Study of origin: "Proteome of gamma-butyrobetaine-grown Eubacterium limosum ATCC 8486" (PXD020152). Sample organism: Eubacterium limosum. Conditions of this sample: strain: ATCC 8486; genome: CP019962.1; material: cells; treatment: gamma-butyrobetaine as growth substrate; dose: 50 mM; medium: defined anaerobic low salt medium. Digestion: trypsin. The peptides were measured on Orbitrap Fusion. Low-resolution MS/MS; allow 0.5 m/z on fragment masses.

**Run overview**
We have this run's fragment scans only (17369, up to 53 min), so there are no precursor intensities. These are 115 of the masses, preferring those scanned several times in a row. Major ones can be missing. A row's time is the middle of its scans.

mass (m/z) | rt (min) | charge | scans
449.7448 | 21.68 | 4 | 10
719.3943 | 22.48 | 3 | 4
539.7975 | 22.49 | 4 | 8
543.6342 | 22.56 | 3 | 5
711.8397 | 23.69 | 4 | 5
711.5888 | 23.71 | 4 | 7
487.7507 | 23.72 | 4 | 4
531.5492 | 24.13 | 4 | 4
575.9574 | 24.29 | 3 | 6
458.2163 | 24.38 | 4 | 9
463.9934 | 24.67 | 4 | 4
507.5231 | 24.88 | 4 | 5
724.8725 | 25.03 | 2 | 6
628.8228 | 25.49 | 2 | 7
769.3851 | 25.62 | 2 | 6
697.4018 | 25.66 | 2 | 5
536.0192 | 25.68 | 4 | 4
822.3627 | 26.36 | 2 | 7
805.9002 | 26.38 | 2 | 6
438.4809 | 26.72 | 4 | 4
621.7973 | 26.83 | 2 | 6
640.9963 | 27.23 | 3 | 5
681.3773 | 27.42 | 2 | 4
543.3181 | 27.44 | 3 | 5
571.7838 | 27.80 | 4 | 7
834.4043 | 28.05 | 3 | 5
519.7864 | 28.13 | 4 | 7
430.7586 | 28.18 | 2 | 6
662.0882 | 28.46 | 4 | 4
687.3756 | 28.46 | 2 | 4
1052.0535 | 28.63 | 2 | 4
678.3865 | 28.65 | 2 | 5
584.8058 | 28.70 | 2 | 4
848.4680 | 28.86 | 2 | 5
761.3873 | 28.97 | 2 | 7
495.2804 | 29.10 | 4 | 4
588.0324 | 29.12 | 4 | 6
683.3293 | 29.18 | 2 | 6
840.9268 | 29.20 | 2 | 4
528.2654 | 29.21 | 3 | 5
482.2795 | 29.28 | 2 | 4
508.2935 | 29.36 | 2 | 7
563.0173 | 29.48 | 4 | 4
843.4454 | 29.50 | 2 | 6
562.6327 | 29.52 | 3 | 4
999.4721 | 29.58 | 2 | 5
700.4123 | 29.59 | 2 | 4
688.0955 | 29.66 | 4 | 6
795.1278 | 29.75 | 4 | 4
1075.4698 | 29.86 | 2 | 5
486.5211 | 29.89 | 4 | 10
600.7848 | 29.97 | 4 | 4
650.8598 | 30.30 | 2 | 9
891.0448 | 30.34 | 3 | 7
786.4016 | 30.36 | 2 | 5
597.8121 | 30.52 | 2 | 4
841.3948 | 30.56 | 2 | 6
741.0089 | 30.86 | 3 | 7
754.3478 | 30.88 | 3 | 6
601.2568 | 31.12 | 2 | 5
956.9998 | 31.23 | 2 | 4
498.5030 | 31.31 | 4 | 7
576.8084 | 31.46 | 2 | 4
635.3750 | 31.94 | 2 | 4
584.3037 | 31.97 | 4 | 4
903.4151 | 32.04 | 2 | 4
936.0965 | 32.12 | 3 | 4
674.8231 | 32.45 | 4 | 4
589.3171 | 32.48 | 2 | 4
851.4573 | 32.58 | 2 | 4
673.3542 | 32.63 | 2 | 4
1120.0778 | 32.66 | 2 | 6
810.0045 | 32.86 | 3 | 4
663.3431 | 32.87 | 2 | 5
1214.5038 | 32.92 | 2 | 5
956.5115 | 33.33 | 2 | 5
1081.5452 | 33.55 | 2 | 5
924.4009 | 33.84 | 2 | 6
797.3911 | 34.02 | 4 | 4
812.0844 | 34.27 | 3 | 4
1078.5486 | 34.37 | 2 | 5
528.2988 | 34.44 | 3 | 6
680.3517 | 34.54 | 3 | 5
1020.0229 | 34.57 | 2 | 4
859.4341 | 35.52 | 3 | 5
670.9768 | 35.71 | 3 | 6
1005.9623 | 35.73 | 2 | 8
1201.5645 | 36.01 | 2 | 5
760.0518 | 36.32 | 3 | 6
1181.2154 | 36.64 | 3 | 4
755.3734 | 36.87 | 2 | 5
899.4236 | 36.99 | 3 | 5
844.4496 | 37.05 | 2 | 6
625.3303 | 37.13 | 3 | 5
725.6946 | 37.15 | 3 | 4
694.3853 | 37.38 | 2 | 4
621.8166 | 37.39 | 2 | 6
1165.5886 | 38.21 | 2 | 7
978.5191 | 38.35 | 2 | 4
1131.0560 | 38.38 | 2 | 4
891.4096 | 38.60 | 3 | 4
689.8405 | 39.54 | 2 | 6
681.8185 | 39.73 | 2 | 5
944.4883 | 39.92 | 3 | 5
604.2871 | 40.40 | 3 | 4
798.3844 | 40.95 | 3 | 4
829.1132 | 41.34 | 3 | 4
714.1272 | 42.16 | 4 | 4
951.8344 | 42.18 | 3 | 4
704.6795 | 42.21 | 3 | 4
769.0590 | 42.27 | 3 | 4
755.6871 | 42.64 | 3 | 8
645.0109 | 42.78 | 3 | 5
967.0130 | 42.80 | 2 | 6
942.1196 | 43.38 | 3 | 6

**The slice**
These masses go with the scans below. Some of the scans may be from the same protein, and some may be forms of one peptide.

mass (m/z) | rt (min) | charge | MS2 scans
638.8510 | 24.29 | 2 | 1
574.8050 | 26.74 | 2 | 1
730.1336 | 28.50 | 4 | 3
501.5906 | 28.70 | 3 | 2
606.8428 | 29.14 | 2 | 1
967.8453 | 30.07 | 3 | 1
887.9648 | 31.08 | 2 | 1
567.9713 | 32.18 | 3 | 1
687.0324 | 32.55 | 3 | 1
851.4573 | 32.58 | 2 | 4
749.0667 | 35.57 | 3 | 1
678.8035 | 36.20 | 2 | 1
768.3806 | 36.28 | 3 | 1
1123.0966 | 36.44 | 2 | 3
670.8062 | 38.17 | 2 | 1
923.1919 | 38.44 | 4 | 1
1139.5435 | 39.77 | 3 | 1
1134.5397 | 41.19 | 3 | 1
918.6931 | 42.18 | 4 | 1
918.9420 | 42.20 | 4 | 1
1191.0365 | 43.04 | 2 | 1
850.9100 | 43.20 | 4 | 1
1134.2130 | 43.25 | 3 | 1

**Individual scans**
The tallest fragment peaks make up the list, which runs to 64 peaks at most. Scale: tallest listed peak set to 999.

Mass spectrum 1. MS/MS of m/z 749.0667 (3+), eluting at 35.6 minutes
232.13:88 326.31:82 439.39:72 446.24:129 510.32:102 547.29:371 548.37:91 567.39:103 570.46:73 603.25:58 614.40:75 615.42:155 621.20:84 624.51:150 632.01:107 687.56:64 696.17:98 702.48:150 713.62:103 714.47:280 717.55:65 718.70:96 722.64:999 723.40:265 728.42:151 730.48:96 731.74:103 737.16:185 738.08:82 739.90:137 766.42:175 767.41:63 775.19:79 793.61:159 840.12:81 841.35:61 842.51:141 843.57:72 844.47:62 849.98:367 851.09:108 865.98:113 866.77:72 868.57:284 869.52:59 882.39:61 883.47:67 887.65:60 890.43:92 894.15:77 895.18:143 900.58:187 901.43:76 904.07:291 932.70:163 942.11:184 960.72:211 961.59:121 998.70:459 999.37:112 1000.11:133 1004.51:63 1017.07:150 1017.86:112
Peaks accounted for:
232.13,y(2)
326.31,b(3)
439.39,b(4)
446.24,y(4)
510.32,b(5)
547.29,y(5)
548.37,y(5) iso1
567.39,b(6) or y(10)²⁺
615.42,y(11)-H2O²⁺
624.51,y(11)²⁺
702.48,y(13)²⁺
714.47,b(7)
766.42,y(14)²⁺
793.61,b(15)²⁺
840.12,y(15)²⁺
842.51,b(8)
843.57,b(8) iso1
849.98,b(16)²⁺
868.57,y(16)²⁺
890.43,y(8)
900.58,b(17)²⁺
904.07,y(17)²⁺
942.11,b(18)-H2O²⁺
960.72,y(18)²⁺
998.70,b(10) or b(19)-H2O²⁺
1004.51,y(9)
1017.07,y(19)²⁺
Likeliest peptide: IVIIAGFQGVNENDDITTLGR (99%)
Protein: Aspartokinase (B2M23_10340, A0AAC9QU20)

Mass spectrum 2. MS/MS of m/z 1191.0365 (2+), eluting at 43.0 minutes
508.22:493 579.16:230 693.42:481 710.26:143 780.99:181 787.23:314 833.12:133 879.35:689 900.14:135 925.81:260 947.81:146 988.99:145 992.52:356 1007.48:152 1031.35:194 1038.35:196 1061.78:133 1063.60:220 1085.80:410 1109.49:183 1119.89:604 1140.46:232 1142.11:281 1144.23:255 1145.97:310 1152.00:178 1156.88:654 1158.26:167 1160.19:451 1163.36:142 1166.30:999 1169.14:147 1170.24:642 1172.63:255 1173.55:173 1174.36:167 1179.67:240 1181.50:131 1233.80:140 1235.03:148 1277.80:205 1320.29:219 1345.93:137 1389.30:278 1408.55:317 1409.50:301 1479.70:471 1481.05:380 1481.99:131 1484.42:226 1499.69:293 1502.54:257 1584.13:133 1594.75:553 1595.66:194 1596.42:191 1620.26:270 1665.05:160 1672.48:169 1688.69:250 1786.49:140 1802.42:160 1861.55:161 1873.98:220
Peaks accounted for:
508.22,y(4)
579.16,y(5)
693.42,y(6)
787.23,b(7)
879.35,y(7)
992.52,y(8)
1063.60,y(9)
1408.55,y(12)
1409.50,y(12) iso1
1479.70,y(13)
1502.54,b(14)
1594.75,y(14)
1595.66,y(14) iso1
1688.69,b(15)
1873.98,b(17)
Likeliest peptide: GSLDDWIDASEEALWNAGFER (99%)
Protein: Uncharacterized protein (B2M23_10330, A0AAC9QUH6)

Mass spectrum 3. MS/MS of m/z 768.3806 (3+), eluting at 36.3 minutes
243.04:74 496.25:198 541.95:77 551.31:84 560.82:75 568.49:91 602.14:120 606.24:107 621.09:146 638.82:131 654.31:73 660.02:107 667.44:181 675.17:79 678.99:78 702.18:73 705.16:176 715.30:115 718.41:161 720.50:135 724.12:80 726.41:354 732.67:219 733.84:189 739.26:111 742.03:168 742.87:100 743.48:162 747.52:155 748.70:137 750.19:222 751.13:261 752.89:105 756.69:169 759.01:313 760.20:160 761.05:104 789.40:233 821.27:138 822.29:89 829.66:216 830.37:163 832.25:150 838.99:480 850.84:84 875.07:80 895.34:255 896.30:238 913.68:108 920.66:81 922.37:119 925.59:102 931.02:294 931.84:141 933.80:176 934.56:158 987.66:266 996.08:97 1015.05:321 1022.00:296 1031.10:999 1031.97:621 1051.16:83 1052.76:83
Peaks accounted for:
243.04,b(2)
496.25,b(5)-H2O
551.31,b(10)²⁺
602.14,y(10)²⁺
667.44,y(11)²⁺
675.17,b(12)-H2O²⁺
726.41,b(7)
742.03,b(13)²⁺
789.40,y(13)²⁺
821.27,y(7) or b(15)²⁺
838.99,y(14)²⁺
895.34,y(15)²⁺
931.02,y(16)²⁺
987.66,y(17)²⁺
1031.10,y(18)²⁺
Likeliest peptide: LESLAIVDEMHEDGTIIFRD (99%)
Protein: Xanthine phosphoribosyltransferase (xpt, A0AAC9QV49)

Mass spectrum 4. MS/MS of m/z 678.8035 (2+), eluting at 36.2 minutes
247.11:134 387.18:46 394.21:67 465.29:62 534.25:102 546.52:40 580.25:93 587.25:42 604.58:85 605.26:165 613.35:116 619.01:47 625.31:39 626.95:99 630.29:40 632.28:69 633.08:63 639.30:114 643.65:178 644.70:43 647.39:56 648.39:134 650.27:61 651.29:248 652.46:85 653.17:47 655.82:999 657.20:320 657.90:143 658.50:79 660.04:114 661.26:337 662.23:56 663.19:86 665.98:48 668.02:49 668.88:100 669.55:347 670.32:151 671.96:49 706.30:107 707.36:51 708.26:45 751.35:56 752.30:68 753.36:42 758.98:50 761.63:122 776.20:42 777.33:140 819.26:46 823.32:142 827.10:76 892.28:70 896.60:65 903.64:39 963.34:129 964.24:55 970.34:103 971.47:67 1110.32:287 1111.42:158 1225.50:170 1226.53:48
Peaks accounted for:
247.11,y(2)
387.18,b(4)
394.21,y(3)
465.29,y(4)
534.25,b(5)
580.25,y(5)
587.25,b(6)-H2O
605.26,b(6)
651.29,y(6)
652.46,y(6) iso1
669.55,precursor-H2O²⁺
706.30,b(7)
707.36,b(7) iso1
752.30,y(7)
753.36,y(7) iso1
777.33,b(8)
823.32,y(8)
892.28,b(9)
963.34,b(10)
964.24,b(10) iso1
970.34,y(9)
971.47,y(9) iso1
1110.32,b(11)
1111.42,b(11) iso1
1225.50,b(12)
1226.53,b(12) iso1
Likeliest peptide: DTAVM[Oxidation]ATADAFDL (90%); alternatively DTAVMSTADAFDL (10%)
Protein: Aspartokinase (B2M23_10340, A0AAC9QU20)

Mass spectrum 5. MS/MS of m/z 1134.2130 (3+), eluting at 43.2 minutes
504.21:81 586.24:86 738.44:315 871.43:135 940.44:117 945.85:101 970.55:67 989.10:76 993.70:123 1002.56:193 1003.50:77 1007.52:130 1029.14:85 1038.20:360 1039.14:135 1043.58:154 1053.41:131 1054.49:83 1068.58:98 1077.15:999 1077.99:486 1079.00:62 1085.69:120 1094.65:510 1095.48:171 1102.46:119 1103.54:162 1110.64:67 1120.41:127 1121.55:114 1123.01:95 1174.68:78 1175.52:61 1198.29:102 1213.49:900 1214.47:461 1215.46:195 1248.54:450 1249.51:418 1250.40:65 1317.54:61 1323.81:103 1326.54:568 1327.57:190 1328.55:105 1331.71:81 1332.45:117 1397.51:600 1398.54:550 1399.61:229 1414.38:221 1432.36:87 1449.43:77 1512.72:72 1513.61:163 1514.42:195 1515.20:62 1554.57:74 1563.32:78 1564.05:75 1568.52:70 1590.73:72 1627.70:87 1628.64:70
Peaks accounted for:
504.21,y(4)
738.44,y(6)
945.85,b(17)²⁺
1002.56,b(18)²⁺
1038.20,b(19)²⁺
1053.41,y(9)
1054.49,y(9) iso1
1077.15,y(19)²⁺
1085.69,b(20)-H2O²⁺
1094.65,b(20)²⁺
1102.46,b(10)-H2O
1120.41,b(10)
1174.68,b(21)²⁺
1213.49,y(10)
1214.47,y(10) iso1
1248.54,b(11)
1249.51,b(11) iso1
1317.54,a(12)
1326.54,y(11)
1332.45,b(24)²⁺
1397.51,y(12)
1398.54,y(12) iso1
1449.43,b(26)²⁺
1512.72,y(27)²⁺
1513.61,b(27)²⁺
1563.32,b(28)²⁺
1627.70,b(29)²⁺
Likeliest peptide: DYVASVENELKPMLEDGIAIC[Carbamidomethyl]DTVYAEVEK (90%)
Protein: Cyclodeaminase/cyclohydrolase family protein (B2M23_04850, A0AAC9QS79)

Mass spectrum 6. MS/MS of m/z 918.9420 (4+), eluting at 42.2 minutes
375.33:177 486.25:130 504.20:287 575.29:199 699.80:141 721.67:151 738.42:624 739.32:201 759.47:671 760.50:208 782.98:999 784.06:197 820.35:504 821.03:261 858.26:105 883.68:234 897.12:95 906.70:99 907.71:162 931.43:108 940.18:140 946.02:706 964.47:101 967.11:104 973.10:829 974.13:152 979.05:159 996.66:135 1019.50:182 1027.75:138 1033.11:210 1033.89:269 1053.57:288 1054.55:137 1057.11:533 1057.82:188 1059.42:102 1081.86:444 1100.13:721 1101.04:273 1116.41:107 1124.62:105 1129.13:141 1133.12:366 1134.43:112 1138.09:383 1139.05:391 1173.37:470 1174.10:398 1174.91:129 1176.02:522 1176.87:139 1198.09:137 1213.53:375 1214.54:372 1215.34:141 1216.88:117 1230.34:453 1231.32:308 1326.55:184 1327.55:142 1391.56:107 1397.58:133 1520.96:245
Peaks accounted for:
375.33,y(3)
486.25,y(4)-H2O
504.20,y(4)
575.29,y(5)
721.67,b(19)³⁺
738.42,y(6)
739.32,y(6) iso1
759.47,b(20)³⁺
782.98,b(21)³⁺
906.70,y(16)²⁺ or b(8)
931.43,b(16)²⁺
946.02,b(25)³⁺
979.05,b(26)³⁺ or y(26)-H2O³⁺
1019.50,y(18)-H2O²⁺
1053.57,y(9)
1054.55,y(9) iso1
1057.11,b(28)³⁺
1081.86,b(19)²⁺
1100.13,b(29)³⁺
1129.13,b(20)-H2O²⁺
1133.12,b(30)³⁺
1134.43,y(30)³⁺
1138.09,b(20)²⁺
1173.37,b(21)²⁺
1176.02,b(31)³⁺
1198.09,y(21)²⁺
1213.53,y(10)
1230.34,b(22)²⁺
1326.55,y(11)
1327.55,y(11) iso1
1391.56,b(12)
1397.58,y(12)
Likeliest peptide: DRDYVASVENELKPMLEDGIAIC[Carbamidomethyl]DTVYAEVEK with an M+1 precursor (70%); alternatively DRDYVASVEN[Deamidated]ELKPMLEDGIAIC[Carbamidomethyl]DTVYAEVEK (20%)
Protein: Cyclodeaminase/cyclohydrolase family protein (B2M23_04850, A0AAC9QS79)

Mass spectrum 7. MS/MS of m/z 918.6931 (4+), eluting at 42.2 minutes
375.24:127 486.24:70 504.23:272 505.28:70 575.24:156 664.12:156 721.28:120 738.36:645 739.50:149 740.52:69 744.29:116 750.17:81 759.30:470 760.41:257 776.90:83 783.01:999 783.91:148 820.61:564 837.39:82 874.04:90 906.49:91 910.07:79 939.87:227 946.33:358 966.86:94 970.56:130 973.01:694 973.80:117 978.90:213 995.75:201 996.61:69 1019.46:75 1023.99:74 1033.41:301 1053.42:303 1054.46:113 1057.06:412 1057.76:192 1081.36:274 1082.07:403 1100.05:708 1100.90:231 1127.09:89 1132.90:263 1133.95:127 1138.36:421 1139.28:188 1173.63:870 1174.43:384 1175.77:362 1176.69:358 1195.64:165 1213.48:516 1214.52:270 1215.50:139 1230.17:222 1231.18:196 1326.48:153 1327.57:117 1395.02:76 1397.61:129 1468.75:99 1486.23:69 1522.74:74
Against scan 5, this peptide measures about 271.13 Da heavier. The peaks in common include that scan's y(4), y(6), y(9), y(10), y(11) and y(12). Shifted by that mass, divided by the ion's charge: scan 5's b(17)²⁺ to 1081.36 (b(19)²⁺ here), b(18)²⁺ to 1138.36 (b(20)²⁺ here), b(19)²⁺ to 1173.63 (b(21)²⁺ here), b(20)²⁺ to 1230.17 (b(22)²⁺ here).
Peaks accounted for:
375.24,y(3)
486.24,y(4)-H2O
504.23,y(4)
505.28,y(4) iso1
575.24,y(5)
664.12,b(17)³⁺ or y(11)²⁺
721.28,y(6)-NH3 or b(19)³⁺
738.36,y(6)
739.50,y(6) iso1
759.30,b(20)³⁺
783.01,b(21)³⁺
820.61,b(22)³⁺
837.39,y(7)
906.49,b(8) or y(16)²⁺
978.90,b(26)³⁺ or y(26)-H2O³⁺
995.75,b(17)²⁺
1019.46,y(18)-H2O²⁺
1033.41,b(27)³⁺
1053.42,y(9)
1054.46,y(9) iso1
1057.06,b(28)³⁺
1081.36,b(19)²⁺
1100.05,b(29)³⁺
1138.36,b(20)²⁺
1173.63,b(21)²⁺
1213.48,y(10)
1214.52,y(10) iso1
1230.17,b(22)²⁺
1326.48,y(11)
1327.57,y(11) iso1
1397.61,y(12)
Likeliest peptide: DRDYVASVENELKPMLEDGIAIC[Carbamidomethyl]DTVYAEVEK (99%)
Protein: Cyclodeaminase/cyclohydrolase family protein (B2M23_04850, A0AAC9QS79)

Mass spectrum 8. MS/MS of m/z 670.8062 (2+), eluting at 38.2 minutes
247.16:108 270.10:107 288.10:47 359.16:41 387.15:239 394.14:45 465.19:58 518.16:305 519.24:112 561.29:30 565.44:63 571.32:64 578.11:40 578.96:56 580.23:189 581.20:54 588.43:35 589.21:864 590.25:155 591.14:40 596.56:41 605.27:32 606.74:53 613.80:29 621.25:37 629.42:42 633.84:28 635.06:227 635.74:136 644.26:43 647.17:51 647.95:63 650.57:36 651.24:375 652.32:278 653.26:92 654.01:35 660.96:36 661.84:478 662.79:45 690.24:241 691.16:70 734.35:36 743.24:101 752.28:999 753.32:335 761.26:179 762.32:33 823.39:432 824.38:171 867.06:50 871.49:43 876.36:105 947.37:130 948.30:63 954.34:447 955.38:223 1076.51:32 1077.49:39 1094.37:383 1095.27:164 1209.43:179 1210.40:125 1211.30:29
Compared with scan 4, the neutral mass is about 15.99 Da lighter. The peaks in common include that scan's b(4), y(2), y(3), y(4), y(5), y(6), y(7) and y(8). Shifted by that mass: that scan's b(5) to 518.16, b(6) to 589.21, b(7) to 690.24, b(8) to 761.26, b(9) to 876.36.
Peaks accounted for:
247.16,y(2)
270.10,b(3)-H2O
288.10,b(3)
359.16,a(4)
387.15,b(4)
394.14,y(3)
465.19,y(4)
518.16,b(5)
519.24,b(5) iso1
561.29,a(6)
571.32,b(6)-H2O
580.23,y(5)
581.20,y(5) iso1
589.21,b(6)
590.25,b(6) iso1
651.24,y(6)
661.84,precursor-H2O²⁺
690.24,b(7)
691.16,b(7) iso1
734.35,y(7)-H2O
743.24,b(8)-H2O
752.28,y(7)
753.32,y(7) iso1
761.26,b(8)
762.32,b(8) iso1
823.39,y(8)
824.38,y(8) iso1
876.36,b(9)
947.37,b(10)
948.30,b(10) iso1
954.34,y(9)
955.38,y(9) iso1
1076.51,b(11)-H2O
1094.37,b(11)
1095.27,b(11) iso1
1209.43,b(12)
1210.40,b(12) iso1
Likeliest peptide: DTAVMATADAFDL (99%)
Protein: Aspartokinase (B2M23_10340, A0AAC9QU20)

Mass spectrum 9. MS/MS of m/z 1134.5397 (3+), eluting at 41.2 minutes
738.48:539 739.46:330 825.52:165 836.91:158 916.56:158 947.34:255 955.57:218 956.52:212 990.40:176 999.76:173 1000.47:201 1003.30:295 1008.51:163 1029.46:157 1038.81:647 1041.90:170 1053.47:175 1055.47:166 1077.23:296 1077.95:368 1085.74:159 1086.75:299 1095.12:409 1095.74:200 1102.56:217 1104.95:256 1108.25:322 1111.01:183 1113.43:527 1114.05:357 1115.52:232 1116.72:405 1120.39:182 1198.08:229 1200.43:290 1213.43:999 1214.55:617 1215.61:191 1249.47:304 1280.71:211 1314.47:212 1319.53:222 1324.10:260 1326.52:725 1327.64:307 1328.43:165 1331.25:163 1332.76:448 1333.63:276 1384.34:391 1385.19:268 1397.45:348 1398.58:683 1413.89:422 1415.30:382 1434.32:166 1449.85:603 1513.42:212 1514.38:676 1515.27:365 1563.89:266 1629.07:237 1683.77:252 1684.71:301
Peaks accounted for:
990.40,b(9)-H2O
1029.46,b(19)-H2O²⁺
1038.81,b(19)²⁺
1041.90,y(28)³⁺
1053.47,y(9)
1077.23,y(19)²⁺
1095.12,b(20)²⁺
1198.08,y(21)²⁺
1213.43,y(10)
1214.55,y(10) iso1
1249.47,b(11)
1319.53,y(23)²⁺
1326.52,y(11)
1327.64,y(11) iso1
1332.76,b(24)²⁺
1384.34,y(24)²⁺
1397.45,y(12)
1413.89,b(25)²⁺
1449.85,b(26)²⁺
1514.38,b(27)²⁺
1563.89,b(28)²⁺
Likeliest peptide: DYVASVEN[Deamidated]ELKPMLEDGIAIC[Carbamidomethyl]DTVYAEVEK (50%)
Protein: Cyclodeaminase/cyclohydrolase family protein (B2M23_04850, A0AAC9QS79), if the peptide is right

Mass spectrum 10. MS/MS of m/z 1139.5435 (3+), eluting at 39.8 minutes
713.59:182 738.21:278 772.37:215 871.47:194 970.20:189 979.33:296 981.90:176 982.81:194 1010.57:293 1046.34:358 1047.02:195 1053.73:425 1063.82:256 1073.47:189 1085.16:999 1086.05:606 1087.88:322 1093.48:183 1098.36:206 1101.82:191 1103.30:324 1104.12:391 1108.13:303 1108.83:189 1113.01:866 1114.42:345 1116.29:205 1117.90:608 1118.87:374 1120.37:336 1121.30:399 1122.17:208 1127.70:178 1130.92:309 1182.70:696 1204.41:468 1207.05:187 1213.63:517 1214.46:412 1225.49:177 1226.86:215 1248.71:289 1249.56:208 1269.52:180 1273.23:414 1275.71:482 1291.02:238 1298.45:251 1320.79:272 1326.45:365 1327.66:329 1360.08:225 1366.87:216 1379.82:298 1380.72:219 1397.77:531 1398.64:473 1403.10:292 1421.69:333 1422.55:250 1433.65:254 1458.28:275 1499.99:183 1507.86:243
Relative to scan 5, this peptide measures about 15.99 Da heavier. Shared peaks include that scan's b(11), y(9), y(10) and y(12). Shifted by that mass, divided by the ion's charge: that scan's b(18)²⁺ to 1010.57, b(19)²⁺ to 1046.34, b(21)²⁺ to 1182.70, y(19)²⁺ to 1085.16.
Peaks accounted for:
1010.57,b(18)²⁺
1046.34,b(19)²⁺
1053.73,y(9)
1085.16,y(19)²⁺
1182.70,b(21)²⁺
1213.63,y(10)
1214.46,y(10) iso1
1248.71,b(11)
1249.56,b(11) iso1
1291.02,b(23)²⁺
1379.82,y(12)-H2O
1380.72,y(12)-H2O iso1
1397.77,y(12)
1398.64,y(12) iso1
1421.69,b(25)²⁺
Likeliest peptide: DYVASVENELKPM[Oxidation]LEDGIAIC[Carbamidomethyl]DTVYAEVEK (90%)
Protein: Cyclodeaminase/cyclohydrolase family protein (B2M23_04850, A0AAC9QS79)

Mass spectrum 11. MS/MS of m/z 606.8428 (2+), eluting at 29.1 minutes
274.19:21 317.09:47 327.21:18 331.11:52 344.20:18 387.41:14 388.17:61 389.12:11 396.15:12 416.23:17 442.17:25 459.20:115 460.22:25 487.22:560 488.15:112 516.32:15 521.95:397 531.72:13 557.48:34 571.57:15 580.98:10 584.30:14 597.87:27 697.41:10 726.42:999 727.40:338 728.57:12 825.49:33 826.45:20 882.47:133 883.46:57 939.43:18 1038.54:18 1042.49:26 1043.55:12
Peaks accounted for:
274.19,y(2)
331.11,b(3)
388.17,b(4)
389.12,b(4) iso1
459.20,a(5)
487.22,b(5)
488.15,b(5) iso1
516.32,y(4)
521.95,y(9)²⁺
557.48,y(10)²⁺
584.30,b(6)
597.87,precursor-H2O²⁺
726.42,y(6)
727.40,y(6) iso1
825.49,y(7)
882.47,y(8)
883.46,y(8) iso1
939.43,b(9)
1038.54,b(10)
1042.49,y(9)
1043.55,y(9) iso1
Likeliest peptide: VAC[Carbamidomethyl]GVPIEIVR (99%)
Protein: Cyclodeaminase/cyclohydrolase family protein (B2M23_04850, A0AAC9QS79)

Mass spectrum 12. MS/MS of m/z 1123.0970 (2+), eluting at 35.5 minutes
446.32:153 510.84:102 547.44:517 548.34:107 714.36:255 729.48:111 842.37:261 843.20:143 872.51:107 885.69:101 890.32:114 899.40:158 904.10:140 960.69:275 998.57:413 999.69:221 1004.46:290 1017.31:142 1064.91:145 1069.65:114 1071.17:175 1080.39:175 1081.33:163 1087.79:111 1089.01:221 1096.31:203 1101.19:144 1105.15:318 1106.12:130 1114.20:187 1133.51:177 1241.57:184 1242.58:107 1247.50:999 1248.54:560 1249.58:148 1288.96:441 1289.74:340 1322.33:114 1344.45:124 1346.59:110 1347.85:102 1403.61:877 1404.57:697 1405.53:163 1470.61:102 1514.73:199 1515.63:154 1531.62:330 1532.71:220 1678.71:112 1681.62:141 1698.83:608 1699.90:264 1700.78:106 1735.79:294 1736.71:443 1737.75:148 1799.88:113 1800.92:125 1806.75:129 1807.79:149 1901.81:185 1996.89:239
The same neutral mass as scan 1, in a different charge state and at about the same time. Recurring here: that scan's b(7), b(8), y(4), y(5), y(8), y(9), y(17)²⁺ and y(18)²⁺.
Peaks accounted for:
446.32,y(4)
547.44,y(5)
548.34,y(5) iso1
714.36,b(7)
842.37,b(8)
843.20,b(8) iso1
890.32,y(8)
899.40,b(9)
904.10,y(17)²⁺
960.69,y(18)²⁺
998.57,b(10)
999.69,b(10) iso1
1004.46,y(9)
1114.20,precursor-H2O²⁺
1133.51,y(10)
1241.57,b(12)
1242.58,b(12) iso1
1247.50,y(11)
1248.54,y(11) iso1
1346.59,y(12)
1403.61,y(13)
1404.57,y(13) iso1
1470.61,b(14)
1514.73,y(14)-NH3
1515.63,y(14)-NH3 iso1
1531.62,y(14)
1532.71,y(14) iso1
1678.71,y(15)
1698.83,b(16)
1699.90,b(16) iso1
1735.79,y(16)
1799.88,b(17)
1800.92,b(17) iso1
1806.75,y(17)
1807.79,y(17) iso1
1996.89,b(19)-NH3
Likeliest peptide: IVIIAGFQGVNENDDITTLGR (99%)
Protein: Aspartokinase (B2M23_10340, A0AAC9QU20)

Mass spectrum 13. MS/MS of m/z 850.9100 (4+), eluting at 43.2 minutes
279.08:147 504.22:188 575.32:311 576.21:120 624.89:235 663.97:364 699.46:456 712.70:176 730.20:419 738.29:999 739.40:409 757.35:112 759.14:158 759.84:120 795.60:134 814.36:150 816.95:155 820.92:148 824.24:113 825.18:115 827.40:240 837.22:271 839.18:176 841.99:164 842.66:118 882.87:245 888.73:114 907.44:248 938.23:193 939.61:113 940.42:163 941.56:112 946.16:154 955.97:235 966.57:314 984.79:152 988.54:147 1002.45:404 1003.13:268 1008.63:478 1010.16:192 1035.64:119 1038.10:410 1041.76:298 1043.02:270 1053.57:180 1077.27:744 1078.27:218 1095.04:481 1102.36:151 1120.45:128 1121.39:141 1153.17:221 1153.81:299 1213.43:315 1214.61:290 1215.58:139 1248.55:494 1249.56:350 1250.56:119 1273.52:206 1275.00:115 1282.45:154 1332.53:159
The same neutral mass as scan 5, in a different charge state and at about the same time. Shared peaks include that scan's b(19)²⁺, b(20)²⁺, b(24)²⁺, y(4), y(6), y(9), y(10) and y(19)²⁺.
Peaks accounted for:
279.08,b(2)
504.22,y(4)
575.32,y(5)
576.21,y(5) iso1
624.89,b(11)²⁺
663.97,y(11)²⁺
699.46,y(12)²⁺
738.29,y(6)
739.40,y(6) iso1
795.60,b(14)²⁺
837.22,y(7)
841.99,y(15)²⁺ or y(22)³⁺
938.23,y(8)
946.16,b(17)²⁺
955.97,y(25)³⁺
1002.45,b(18)²⁺
1008.63,y(27)³⁺
1038.10,b(19)²⁺
1041.76,y(28)³⁺
1053.57,y(9)
1077.27,y(19)²⁺
1095.04,b(20)²⁺
1102.36,b(10)-H2O
1120.45,b(10)
1213.43,y(10)
1214.61,y(10) iso1
1248.55,b(11)
1249.56,b(11) iso1
1273.52,b(23)-H2O²⁺
1282.45,b(23)²⁺
1332.53,b(24)²⁺
Likeliest peptide: DYVASVENELKPMLEDGIAIC[Carbamidomethyl]DTVYAEVEK (99%)
Protein: Cyclodeaminase/cyclohydrolase family protein (B2M23_04850, A0AAC9QS79)

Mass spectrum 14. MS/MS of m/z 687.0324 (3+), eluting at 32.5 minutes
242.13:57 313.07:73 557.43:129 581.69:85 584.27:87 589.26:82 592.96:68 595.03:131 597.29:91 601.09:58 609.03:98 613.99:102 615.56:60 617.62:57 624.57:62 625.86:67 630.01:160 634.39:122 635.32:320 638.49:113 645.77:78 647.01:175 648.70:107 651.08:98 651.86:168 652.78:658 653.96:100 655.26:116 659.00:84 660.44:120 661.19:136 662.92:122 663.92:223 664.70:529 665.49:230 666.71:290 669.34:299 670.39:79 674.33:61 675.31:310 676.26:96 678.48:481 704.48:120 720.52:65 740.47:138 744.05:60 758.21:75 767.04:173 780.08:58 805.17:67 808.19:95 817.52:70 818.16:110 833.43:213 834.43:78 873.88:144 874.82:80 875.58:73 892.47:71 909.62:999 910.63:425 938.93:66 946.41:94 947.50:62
Peaks accounted for:
242.13,b(2)
313.07,b(3)
557.43,b(10)²⁺
589.26,y(5)
613.99,b(11)²⁺
678.48,b(12)²⁺
704.48,y(6)
767.04,y(13)²⁺
817.52,y(14)²⁺
833.43,y(7)
834.43,y(7) iso1
873.88,y(15)²⁺
892.47,b(16)²⁺
909.62,y(16)²⁺
946.41,y(8)
947.50,y(8) iso1
Likeliest peptide: LQALTEEKEALEDSLLEK (99%)
Protein: ABC transporter (B2M23_01200, A0AAC9QR64)

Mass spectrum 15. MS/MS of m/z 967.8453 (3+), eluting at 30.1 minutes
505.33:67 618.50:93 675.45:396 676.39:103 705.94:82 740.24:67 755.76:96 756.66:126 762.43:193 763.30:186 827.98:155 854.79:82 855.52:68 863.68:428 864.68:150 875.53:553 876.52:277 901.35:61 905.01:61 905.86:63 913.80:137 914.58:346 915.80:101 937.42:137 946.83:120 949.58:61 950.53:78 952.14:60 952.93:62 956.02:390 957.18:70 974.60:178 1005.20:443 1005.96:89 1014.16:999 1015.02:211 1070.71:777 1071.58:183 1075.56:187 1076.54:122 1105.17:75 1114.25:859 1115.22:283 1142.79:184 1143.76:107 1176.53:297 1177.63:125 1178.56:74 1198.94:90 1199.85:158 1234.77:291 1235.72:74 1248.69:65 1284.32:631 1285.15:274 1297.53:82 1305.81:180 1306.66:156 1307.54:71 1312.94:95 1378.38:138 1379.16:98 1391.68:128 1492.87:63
Peaks accounted for:
505.33,y(5)
618.50,y(6)
675.45,y(7)
676.39,y(7) iso1
762.43,y(8)
827.98,b(15)²⁺
863.68,b(16)²⁺
875.53,y(9)
876.52,y(9) iso1
905.01,b(17)-H2O²⁺
937.42,b(8)
974.60,y(10)
1005.20,b(19)-H2O²⁺
1014.16,b(19)²⁺
1070.71,b(20)²⁺
1075.56,y(11) or y(22)²⁺
1105.17,b(21)-H2O²⁺
1114.25,b(21)²⁺
1142.79,b(22)²⁺
1176.53,y(12) or b(10)-NH3
1234.77,b(24)²⁺
1284.32,b(25)²⁺
1305.81,y(26)²⁺
1312.94,b(26)²⁺
1378.38,b(27)²⁺
1391.68,y(15) or b(12)-H2O
1492.87,y(16)
Likeliest peptide: YKPVQHIAQQSETGSATTVISGLAVGMK (99%)
Protein: Putative K(+)-stimulated pyrophosphate-energized sodium pump (hppA, A0AAC9W1P5)

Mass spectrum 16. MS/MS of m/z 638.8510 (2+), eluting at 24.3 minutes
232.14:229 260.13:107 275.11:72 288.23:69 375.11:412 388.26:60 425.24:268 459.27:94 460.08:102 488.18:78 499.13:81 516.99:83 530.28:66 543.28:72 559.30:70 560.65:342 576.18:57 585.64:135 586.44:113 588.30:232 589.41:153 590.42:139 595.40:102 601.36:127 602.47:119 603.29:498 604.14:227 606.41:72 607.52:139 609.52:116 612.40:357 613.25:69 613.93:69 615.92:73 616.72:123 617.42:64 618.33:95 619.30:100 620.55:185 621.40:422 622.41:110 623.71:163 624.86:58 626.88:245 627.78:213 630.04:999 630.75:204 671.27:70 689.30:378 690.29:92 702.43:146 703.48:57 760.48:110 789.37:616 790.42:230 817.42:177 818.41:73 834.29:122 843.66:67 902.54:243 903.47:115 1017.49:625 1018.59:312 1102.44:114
Peaks accounted for:
232.14,a(2)
260.13,b(2)
275.11,y(2)
375.11,b(3)
388.26,y(3)
459.27,y(4)
488.18,b(4)
530.28,y(5)
559.30,y(11)²⁺
601.36,y(6)
630.04,precursor-H2O²⁺
702.43,y(7)
703.48,y(7) iso1
789.37,y(8)
790.42,y(8) iso1
902.54,y(9)
903.47,y(9) iso1
1017.49,y(10)
1018.59,y(10) iso1
Likeliest peptide: C[Carbamidomethyl]VDISTAAALKK (99%)
Protein: Putative K(+)-stimulated pyrophosphate-energized sodium pump (hppA, A0AAC9W1P5)

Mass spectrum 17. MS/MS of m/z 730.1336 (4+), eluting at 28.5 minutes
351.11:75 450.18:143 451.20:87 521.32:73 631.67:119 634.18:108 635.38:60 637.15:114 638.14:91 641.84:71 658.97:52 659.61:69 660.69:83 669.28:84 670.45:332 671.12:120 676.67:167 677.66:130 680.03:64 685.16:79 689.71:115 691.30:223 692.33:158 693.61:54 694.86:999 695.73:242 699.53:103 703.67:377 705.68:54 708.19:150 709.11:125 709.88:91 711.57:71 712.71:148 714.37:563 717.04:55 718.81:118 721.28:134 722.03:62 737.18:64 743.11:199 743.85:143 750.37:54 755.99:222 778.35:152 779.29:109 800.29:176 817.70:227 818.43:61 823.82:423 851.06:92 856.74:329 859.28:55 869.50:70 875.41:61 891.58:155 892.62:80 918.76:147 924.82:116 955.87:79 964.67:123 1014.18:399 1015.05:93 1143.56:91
Compared with scan 15, the neutral mass is about 15.99 Da heavier. Shared peaks include scan 15's b(19)²⁺. Moved by the same mass: scan 15's y(5) to 521.32, y(6) to 634.18, y(7) to 691.30, y(8) to 778.35, y(9) to 891.58.
Peaks accounted for:
351.11,y(3)
450.18,y(4)
521.32,y(5)
634.18,y(6)
691.30,y(7)
714.37,b(20)³⁺
743.11,b(21)³⁺
755.99,b(13)²⁺
778.35,y(8)
823.82,b(24)³⁺
856.74,b(25)³⁺
891.58,y(9)
892.62,y(9) iso1
964.67,b(18)²⁺
1014.18,b(19)²⁺
Likeliest peptide: YKPVQHIAQQSETGSATTVISGLAVGM[Oxidation]K (90%)
Protein: Putative K(+)-stimulated pyrophosphate-energized sodium pump (hppA, A0AAC9W1P5)

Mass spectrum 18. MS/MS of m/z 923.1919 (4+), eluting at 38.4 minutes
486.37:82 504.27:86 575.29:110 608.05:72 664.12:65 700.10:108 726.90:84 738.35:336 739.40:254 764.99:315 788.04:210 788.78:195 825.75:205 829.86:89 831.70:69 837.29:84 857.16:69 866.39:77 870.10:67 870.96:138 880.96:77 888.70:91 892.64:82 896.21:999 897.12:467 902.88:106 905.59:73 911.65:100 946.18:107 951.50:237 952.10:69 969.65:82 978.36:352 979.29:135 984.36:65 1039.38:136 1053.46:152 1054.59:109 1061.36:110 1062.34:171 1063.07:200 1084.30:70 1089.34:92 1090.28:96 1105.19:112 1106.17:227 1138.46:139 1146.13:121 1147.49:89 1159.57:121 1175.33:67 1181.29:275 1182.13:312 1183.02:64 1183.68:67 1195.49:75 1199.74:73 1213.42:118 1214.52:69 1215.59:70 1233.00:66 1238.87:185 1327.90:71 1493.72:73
Peaks accounted for:
504.27,y(4)
575.29,y(5)
726.90,b(19)³⁺
738.35,y(6)
837.29,y(7)
1053.46,y(9)
1054.59,y(9) iso1
1061.36,b(18)²⁺
1062.34,b(28)³⁺
1089.34,b(19)²⁺
1138.46,b(30)³⁺
1146.13,b(20)²⁺
1181.29,b(31)³⁺ or b(21)²⁺
1195.49,y(10)-H2O
1213.42,y(10)
1214.52,y(10) iso1
1493.72,y(13)-NH3
Likeliest peptide: DRDYVASVENELKPM[Oxidation]LEDGIAIC[Carbamidomethyl]DTVYAEVEK with an M+2 precursor (80%); alternatively DRDYVASVEN[Deamidated]ELKPM[Oxidation]LEDGIAIC[Carbamidomethyl]DTVYAEVEK with an M+1 precursor (10%)
Protein: Cyclodeaminase/cyclohydrolase family protein (B2M23_04850, A0AAC9QS79)

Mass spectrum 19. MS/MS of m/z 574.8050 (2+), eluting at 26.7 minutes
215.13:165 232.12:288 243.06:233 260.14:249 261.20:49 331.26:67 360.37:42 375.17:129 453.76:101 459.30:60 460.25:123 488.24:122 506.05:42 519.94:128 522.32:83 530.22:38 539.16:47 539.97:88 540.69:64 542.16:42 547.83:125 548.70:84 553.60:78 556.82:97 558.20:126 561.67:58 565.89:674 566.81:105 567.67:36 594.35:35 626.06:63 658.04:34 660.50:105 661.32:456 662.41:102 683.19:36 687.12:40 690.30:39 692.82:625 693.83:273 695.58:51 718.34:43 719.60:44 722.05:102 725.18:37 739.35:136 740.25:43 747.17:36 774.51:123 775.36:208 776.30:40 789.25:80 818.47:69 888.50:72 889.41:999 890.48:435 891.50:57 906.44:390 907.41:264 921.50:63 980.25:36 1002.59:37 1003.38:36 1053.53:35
Against scan 16, the neutral mass is about 128.09 Da lighter. The peaks in common include scan 16's b(3) and b(4). Moved by the same mass: that scan's y(4) to 331.26 (y(3) here), y(8) to 661.32 (y(7) here), y(9) to 774.51 (y(8) here).
Peaks accounted for:
232.12,a(2)
243.06,b(2)-NH3 or y(2)-NH3
260.14,b(2) or y(2)
331.26,y(3)
375.17,b(3)
460.25,a(4)
488.24,b(4)
565.89,precursor-H2O²⁺
661.32,y(7)
662.41,y(7) iso1
774.51,y(8)
818.47,b(8)
889.41,y(9) or b(9)
1002.59,b(10)
Likeliest peptide: C[Carbamidomethyl]VDISTAAALK (99%)
Protein: Putative K(+)-stimulated pyrophosphate-energized sodium pump (hppA, A0AAC9W1P5)

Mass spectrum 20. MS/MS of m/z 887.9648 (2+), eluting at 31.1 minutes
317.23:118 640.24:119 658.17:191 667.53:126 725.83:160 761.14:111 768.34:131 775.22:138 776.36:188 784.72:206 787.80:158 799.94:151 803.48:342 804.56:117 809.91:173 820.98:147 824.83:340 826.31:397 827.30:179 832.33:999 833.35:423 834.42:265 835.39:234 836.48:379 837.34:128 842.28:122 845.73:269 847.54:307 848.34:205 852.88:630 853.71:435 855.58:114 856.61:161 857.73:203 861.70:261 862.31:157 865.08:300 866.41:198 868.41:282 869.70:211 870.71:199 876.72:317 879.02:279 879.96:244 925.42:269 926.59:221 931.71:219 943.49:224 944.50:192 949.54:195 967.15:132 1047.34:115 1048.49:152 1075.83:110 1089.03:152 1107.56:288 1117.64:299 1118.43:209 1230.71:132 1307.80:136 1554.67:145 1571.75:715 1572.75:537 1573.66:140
Peaks accounted for:
317.23,y(3)
640.24,b(6)-H2O
658.17,b(6)
775.22,y(8)
787.80,y(16)²⁺
826.31,b(8)-H2O
832.33,y(9)
833.35,y(9) iso1
879.02,precursor-H2O²⁺
925.42,b(9)-H2O
931.71,y(10)
943.49,b(9)
1117.64,y(12)
1230.71,y(13)
1554.67,b(16)-NH3
1571.75,b(16)
1572.75,b(16) iso1
Likeliest peptide: SITDQLDAVGNTTAAIGK (90%)
Protein: Putative K(+)-stimulated pyrophosphate-energized sodium pump (hppA, A0AAC9W1P5)

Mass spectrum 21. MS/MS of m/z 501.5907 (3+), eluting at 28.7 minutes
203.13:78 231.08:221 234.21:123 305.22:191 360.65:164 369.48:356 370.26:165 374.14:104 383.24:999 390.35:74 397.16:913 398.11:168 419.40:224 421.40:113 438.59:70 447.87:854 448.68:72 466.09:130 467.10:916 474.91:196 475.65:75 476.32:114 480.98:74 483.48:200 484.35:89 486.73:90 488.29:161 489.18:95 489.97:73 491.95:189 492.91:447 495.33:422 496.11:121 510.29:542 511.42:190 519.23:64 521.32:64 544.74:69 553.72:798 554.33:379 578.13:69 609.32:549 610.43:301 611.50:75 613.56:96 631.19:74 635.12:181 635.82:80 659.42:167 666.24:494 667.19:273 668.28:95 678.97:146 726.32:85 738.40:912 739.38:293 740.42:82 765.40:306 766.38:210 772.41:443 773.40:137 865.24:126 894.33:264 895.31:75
Peaks accounted for:
234.21,y(2)
305.22,y(5)²⁺
369.48,y(6)²⁺
374.14,b(6)-H2O²⁺
383.24,b(6)²⁺
397.16,y(3)
398.11,y(3) iso1
419.40,y(7)²⁺
438.59,b(7)-H2O²⁺
447.87,b(7)²⁺
488.29,b(8)-H2O²⁺
492.91,y(8)²⁺
510.29,y(4)
511.42,y(4) iso1
519.23,b(4)
544.74,b(9)-H2O²⁺
553.72,b(9)²⁺
609.32,y(5)
666.24,b(5)
667.19,b(5) iso1
678.97,b(11)²⁺ or y(11)-H2O²⁺
738.40,y(6)
739.38,y(6) iso1
765.40,b(6)
894.33,b(7)
895.31,b(7) iso1
Likeliest peptide: KC[Carbamidomethyl]TEFVEVLYSK (99%)
Protein: Cyclodeaminase/cyclohydrolase family protein (B2M23_04850, A0AAC9QS79)

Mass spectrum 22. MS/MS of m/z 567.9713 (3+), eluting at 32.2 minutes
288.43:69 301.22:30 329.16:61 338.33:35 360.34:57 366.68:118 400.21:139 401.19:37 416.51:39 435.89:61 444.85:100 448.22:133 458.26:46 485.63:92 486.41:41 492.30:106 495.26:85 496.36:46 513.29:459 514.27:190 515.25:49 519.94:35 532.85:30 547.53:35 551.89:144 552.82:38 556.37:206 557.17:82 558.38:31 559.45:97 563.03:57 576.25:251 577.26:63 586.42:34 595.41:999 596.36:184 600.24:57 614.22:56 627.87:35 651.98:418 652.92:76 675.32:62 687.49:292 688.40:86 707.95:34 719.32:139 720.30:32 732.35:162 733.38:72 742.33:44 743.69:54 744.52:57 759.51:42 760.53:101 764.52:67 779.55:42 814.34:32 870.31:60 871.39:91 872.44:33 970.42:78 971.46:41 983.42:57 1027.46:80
Peaks accounted for:
329.16,b(4)
366.68,y(6)²⁺
400.21,b(5)
401.19,b(5) iso1
444.85,y(8)²⁺
448.22,y(3)
495.26,b(6)-H2O
513.29,b(6)
551.89,y(10)²⁺
576.25,y(4)
577.26,y(4) iso1
595.41,y(11)²⁺
600.24,b(7)
627.87,b(14)²⁺
651.98,y(12)²⁺
675.32,y(5)
687.49,y(13)²⁺
707.95,b(15)²⁺
732.35,y(6)
733.38,y(6) iso1
779.55,y(15)²⁺
871.39,b(10)
872.44,b(10) iso1
1027.46,b(12)
Likeliest peptide: GSALAISDVGVGVQC[Carbamidomethyl]LR (99%)
Protein: Cyclodeaminase/cyclohydrolase family protein (B2M23_04850, A0AAC9QS79)

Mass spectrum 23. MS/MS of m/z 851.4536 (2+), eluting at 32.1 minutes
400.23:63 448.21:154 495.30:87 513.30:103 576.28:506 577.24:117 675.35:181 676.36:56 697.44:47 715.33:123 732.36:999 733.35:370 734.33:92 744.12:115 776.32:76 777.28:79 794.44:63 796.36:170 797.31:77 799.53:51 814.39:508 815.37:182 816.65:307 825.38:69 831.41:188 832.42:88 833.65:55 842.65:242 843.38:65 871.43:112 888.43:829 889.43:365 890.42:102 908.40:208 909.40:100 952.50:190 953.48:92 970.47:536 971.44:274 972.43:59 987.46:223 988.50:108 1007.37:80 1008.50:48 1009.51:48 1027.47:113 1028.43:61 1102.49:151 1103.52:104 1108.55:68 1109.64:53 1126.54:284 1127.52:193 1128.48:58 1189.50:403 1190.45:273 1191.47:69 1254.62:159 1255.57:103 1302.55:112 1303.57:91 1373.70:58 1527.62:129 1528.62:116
Same neutral mass as scan 22, at another charge and at about the same time. Shared peaks include that scan's b(5), b(6), b(10), b(12), y(3), y(4), y(5) and y(6).
Peaks accounted for:
400.23,b(5)
448.21,y(3)
495.30,b(6)-H2O
513.30,b(6)
576.28,y(4)
577.24,y(4) iso1
675.35,y(5)
676.36,y(5) iso1
697.44,b(8)-H2O
715.33,b(8)
732.36,y(6)
733.35,y(6) iso1
744.12,y(14)²⁺
796.36,b(9)-H2O
797.31,b(9)-H2O iso1
814.39,b(9)
815.37,b(9) iso1
831.41,y(7)
832.42,y(7) iso1
842.65,precursor-H2O²⁺
843.38,a(10)
871.43,b(10)
888.43,y(8)
889.43,y(8) iso1
952.50,b(11)-H2O
953.48,b(11)-H2O iso1
970.47,b(11)
971.44,b(11) iso1
987.46,y(9)
988.50,y(9) iso1
1027.47,b(12)
1028.43,b(12) iso1
1102.49,y(10)
1103.52,y(10) iso1
1108.55,b(13)-H2O
1109.64,b(13)-H2O iso1
1126.54,b(13)
1127.52,b(13) iso1
1189.50,y(11)
1190.45,y(11) iso1
1254.62,b(14)
1255.57,b(14) iso1
1302.55,y(12)
1303.57,y(12) iso1
1373.70,y(13)
1527.62,b(16)
1528.62,b(16) iso1
Likeliest peptide: GSALAISDVGVGVQC[Carbamidomethyl]LR (99%)
Protein: Cyclodeaminase/cyclohydrolase family protein (B2M23_04850, A0AAC9QS79)

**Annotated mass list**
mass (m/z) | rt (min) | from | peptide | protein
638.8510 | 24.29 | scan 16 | C[Carbamidomethyl]VDISTAAALKK | hppA
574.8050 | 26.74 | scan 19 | C[Carbamidomethyl]VDISTAAALK | hppA
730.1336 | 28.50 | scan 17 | YKPVQHIAQQSETGSATTVISGLAVGM[Oxidation]K | hppA
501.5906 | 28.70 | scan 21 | KC[Carbamidomethyl]TEFVEVLYSK | Cyclodeaminase/cyclohydrolase family protein (A0AAC9QS79)
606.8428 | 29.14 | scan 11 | VAC[Carbamidomethyl]GVPIEIVR | Cyclodeaminase/cyclohydrolase family protein (A0AAC9QS79)
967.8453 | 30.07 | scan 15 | YKPVQHIAQQSETGSATTVISGLAVGMK | hppA
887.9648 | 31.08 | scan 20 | SITDQLDAVGNTTAAIGK | hppA
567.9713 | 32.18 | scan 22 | GSALAISDVGVGVQC[Carbamidomethyl]LR | Cyclodeaminase/cyclohydrolase family protein (A0AAC9QS79)
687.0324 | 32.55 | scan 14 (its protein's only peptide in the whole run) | LQALTEEKEALEDSLLEK | ABC transporter (A0AAC9QR64) (rests on one peptide)
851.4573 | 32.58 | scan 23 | GSALAISDVGVGVQC[Carbamidomethyl]LR | Cyclodeaminase/cyclohydrolase family protein (A0AAC9QS79)
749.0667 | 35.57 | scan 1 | IVIIAGFQGVNENDDITTLGR | Aspartokinase (A0AAC9QU20)
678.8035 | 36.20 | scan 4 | DTAVM[Oxidation]ATADAFDL | Aspartokinase (A0AAC9QU20)
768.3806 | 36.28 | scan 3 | LESLAIVDEMHEDGTIIFRD | xpt
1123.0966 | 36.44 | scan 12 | IVIIAGFQGVNENDDITTLGR | Aspartokinase (A0AAC9QU20)
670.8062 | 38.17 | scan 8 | DTAVMATADAFDL | Aspartokinase (A0AAC9QU20)
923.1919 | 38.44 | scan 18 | DRDYVASVENELKPM[Oxidation]LEDGIAIC[Carbamidomethyl]DTVYAEVEK with an M+2 precursor (uncertain) | Cyclodeaminase/cyclohydrolase family protein (A0AAC9QS79)
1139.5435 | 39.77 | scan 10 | DYVASVENELKPM[Oxidation]LEDGIAIC[Carbamidomethyl]DTVYAEVEK | Cyclodeaminase/cyclohydrolase family protein (A0AAC9QS79)
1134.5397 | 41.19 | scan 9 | DYVASVEN[Deamidated]ELKPMLEDGIAIC[Carbamidomethyl]DTVYAEVEK (only a guess) | Cyclodeaminase/cyclohydrolase family protein (A0AAC9QS79), if the peptide is right
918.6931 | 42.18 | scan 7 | DRDYVASVENELKPMLEDGIAIC[Carbamidomethyl]DTVYAEVEK | Cyclodeaminase/cyclohydrolase family protein (A0AAC9QS79)
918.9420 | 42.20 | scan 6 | DRDYVASVENELKPMLEDGIAIC[Carbamidomethyl]DTVYAEVEK with an M+1 precursor (modification uncertain) | Cyclodeaminase/cyclohydrolase family protein (A0AAC9QS79)
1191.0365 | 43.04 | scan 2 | GSLDDWIDASEEALWNAGFER | Uncharacterized protein (A0AAC9QUH6)
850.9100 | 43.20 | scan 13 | DYVASVENELKPMLEDGIAIC[Carbamidomethyl]DTVYAEVEK | Cyclodeaminase/cyclohydrolase family protein (A0AAC9QS79)
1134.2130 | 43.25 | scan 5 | DYVASVENELKPMLEDGIAIC[Carbamidomethyl]DTVYAEVEK | Cyclodeaminase/cyclohydrolase family protein (A0AAC9QS79)

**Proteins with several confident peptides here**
- Scans 1, 4, 8 and 12: 2 peptides of Aspartokinase (B2M23_10340, A0AAC9QU20). These scans cover residues 130-150 and 392-404 of its 404 residues.
- Scans 5, 6, 7, 10, 11, 13, 18, 21, 22 and 23: 5 peptides of Cyclodeaminase/cyclohydrolase family protein (B2M23_04850, A0AAC9QS79). These scans cover residues 7-18, 114-124, 140-156 and 175-206 of its 209 residues. Scan 9 may belong here too.
- Scans 15, 16, 17, 19 and 20: 4 peptides of Putative K(+)-stimulated pyrophosphate-energized sodium pump (hppA, A0AAC9W1P5). These scans cover residues 334-361, 428-445 and 534-545 of its 656 residues.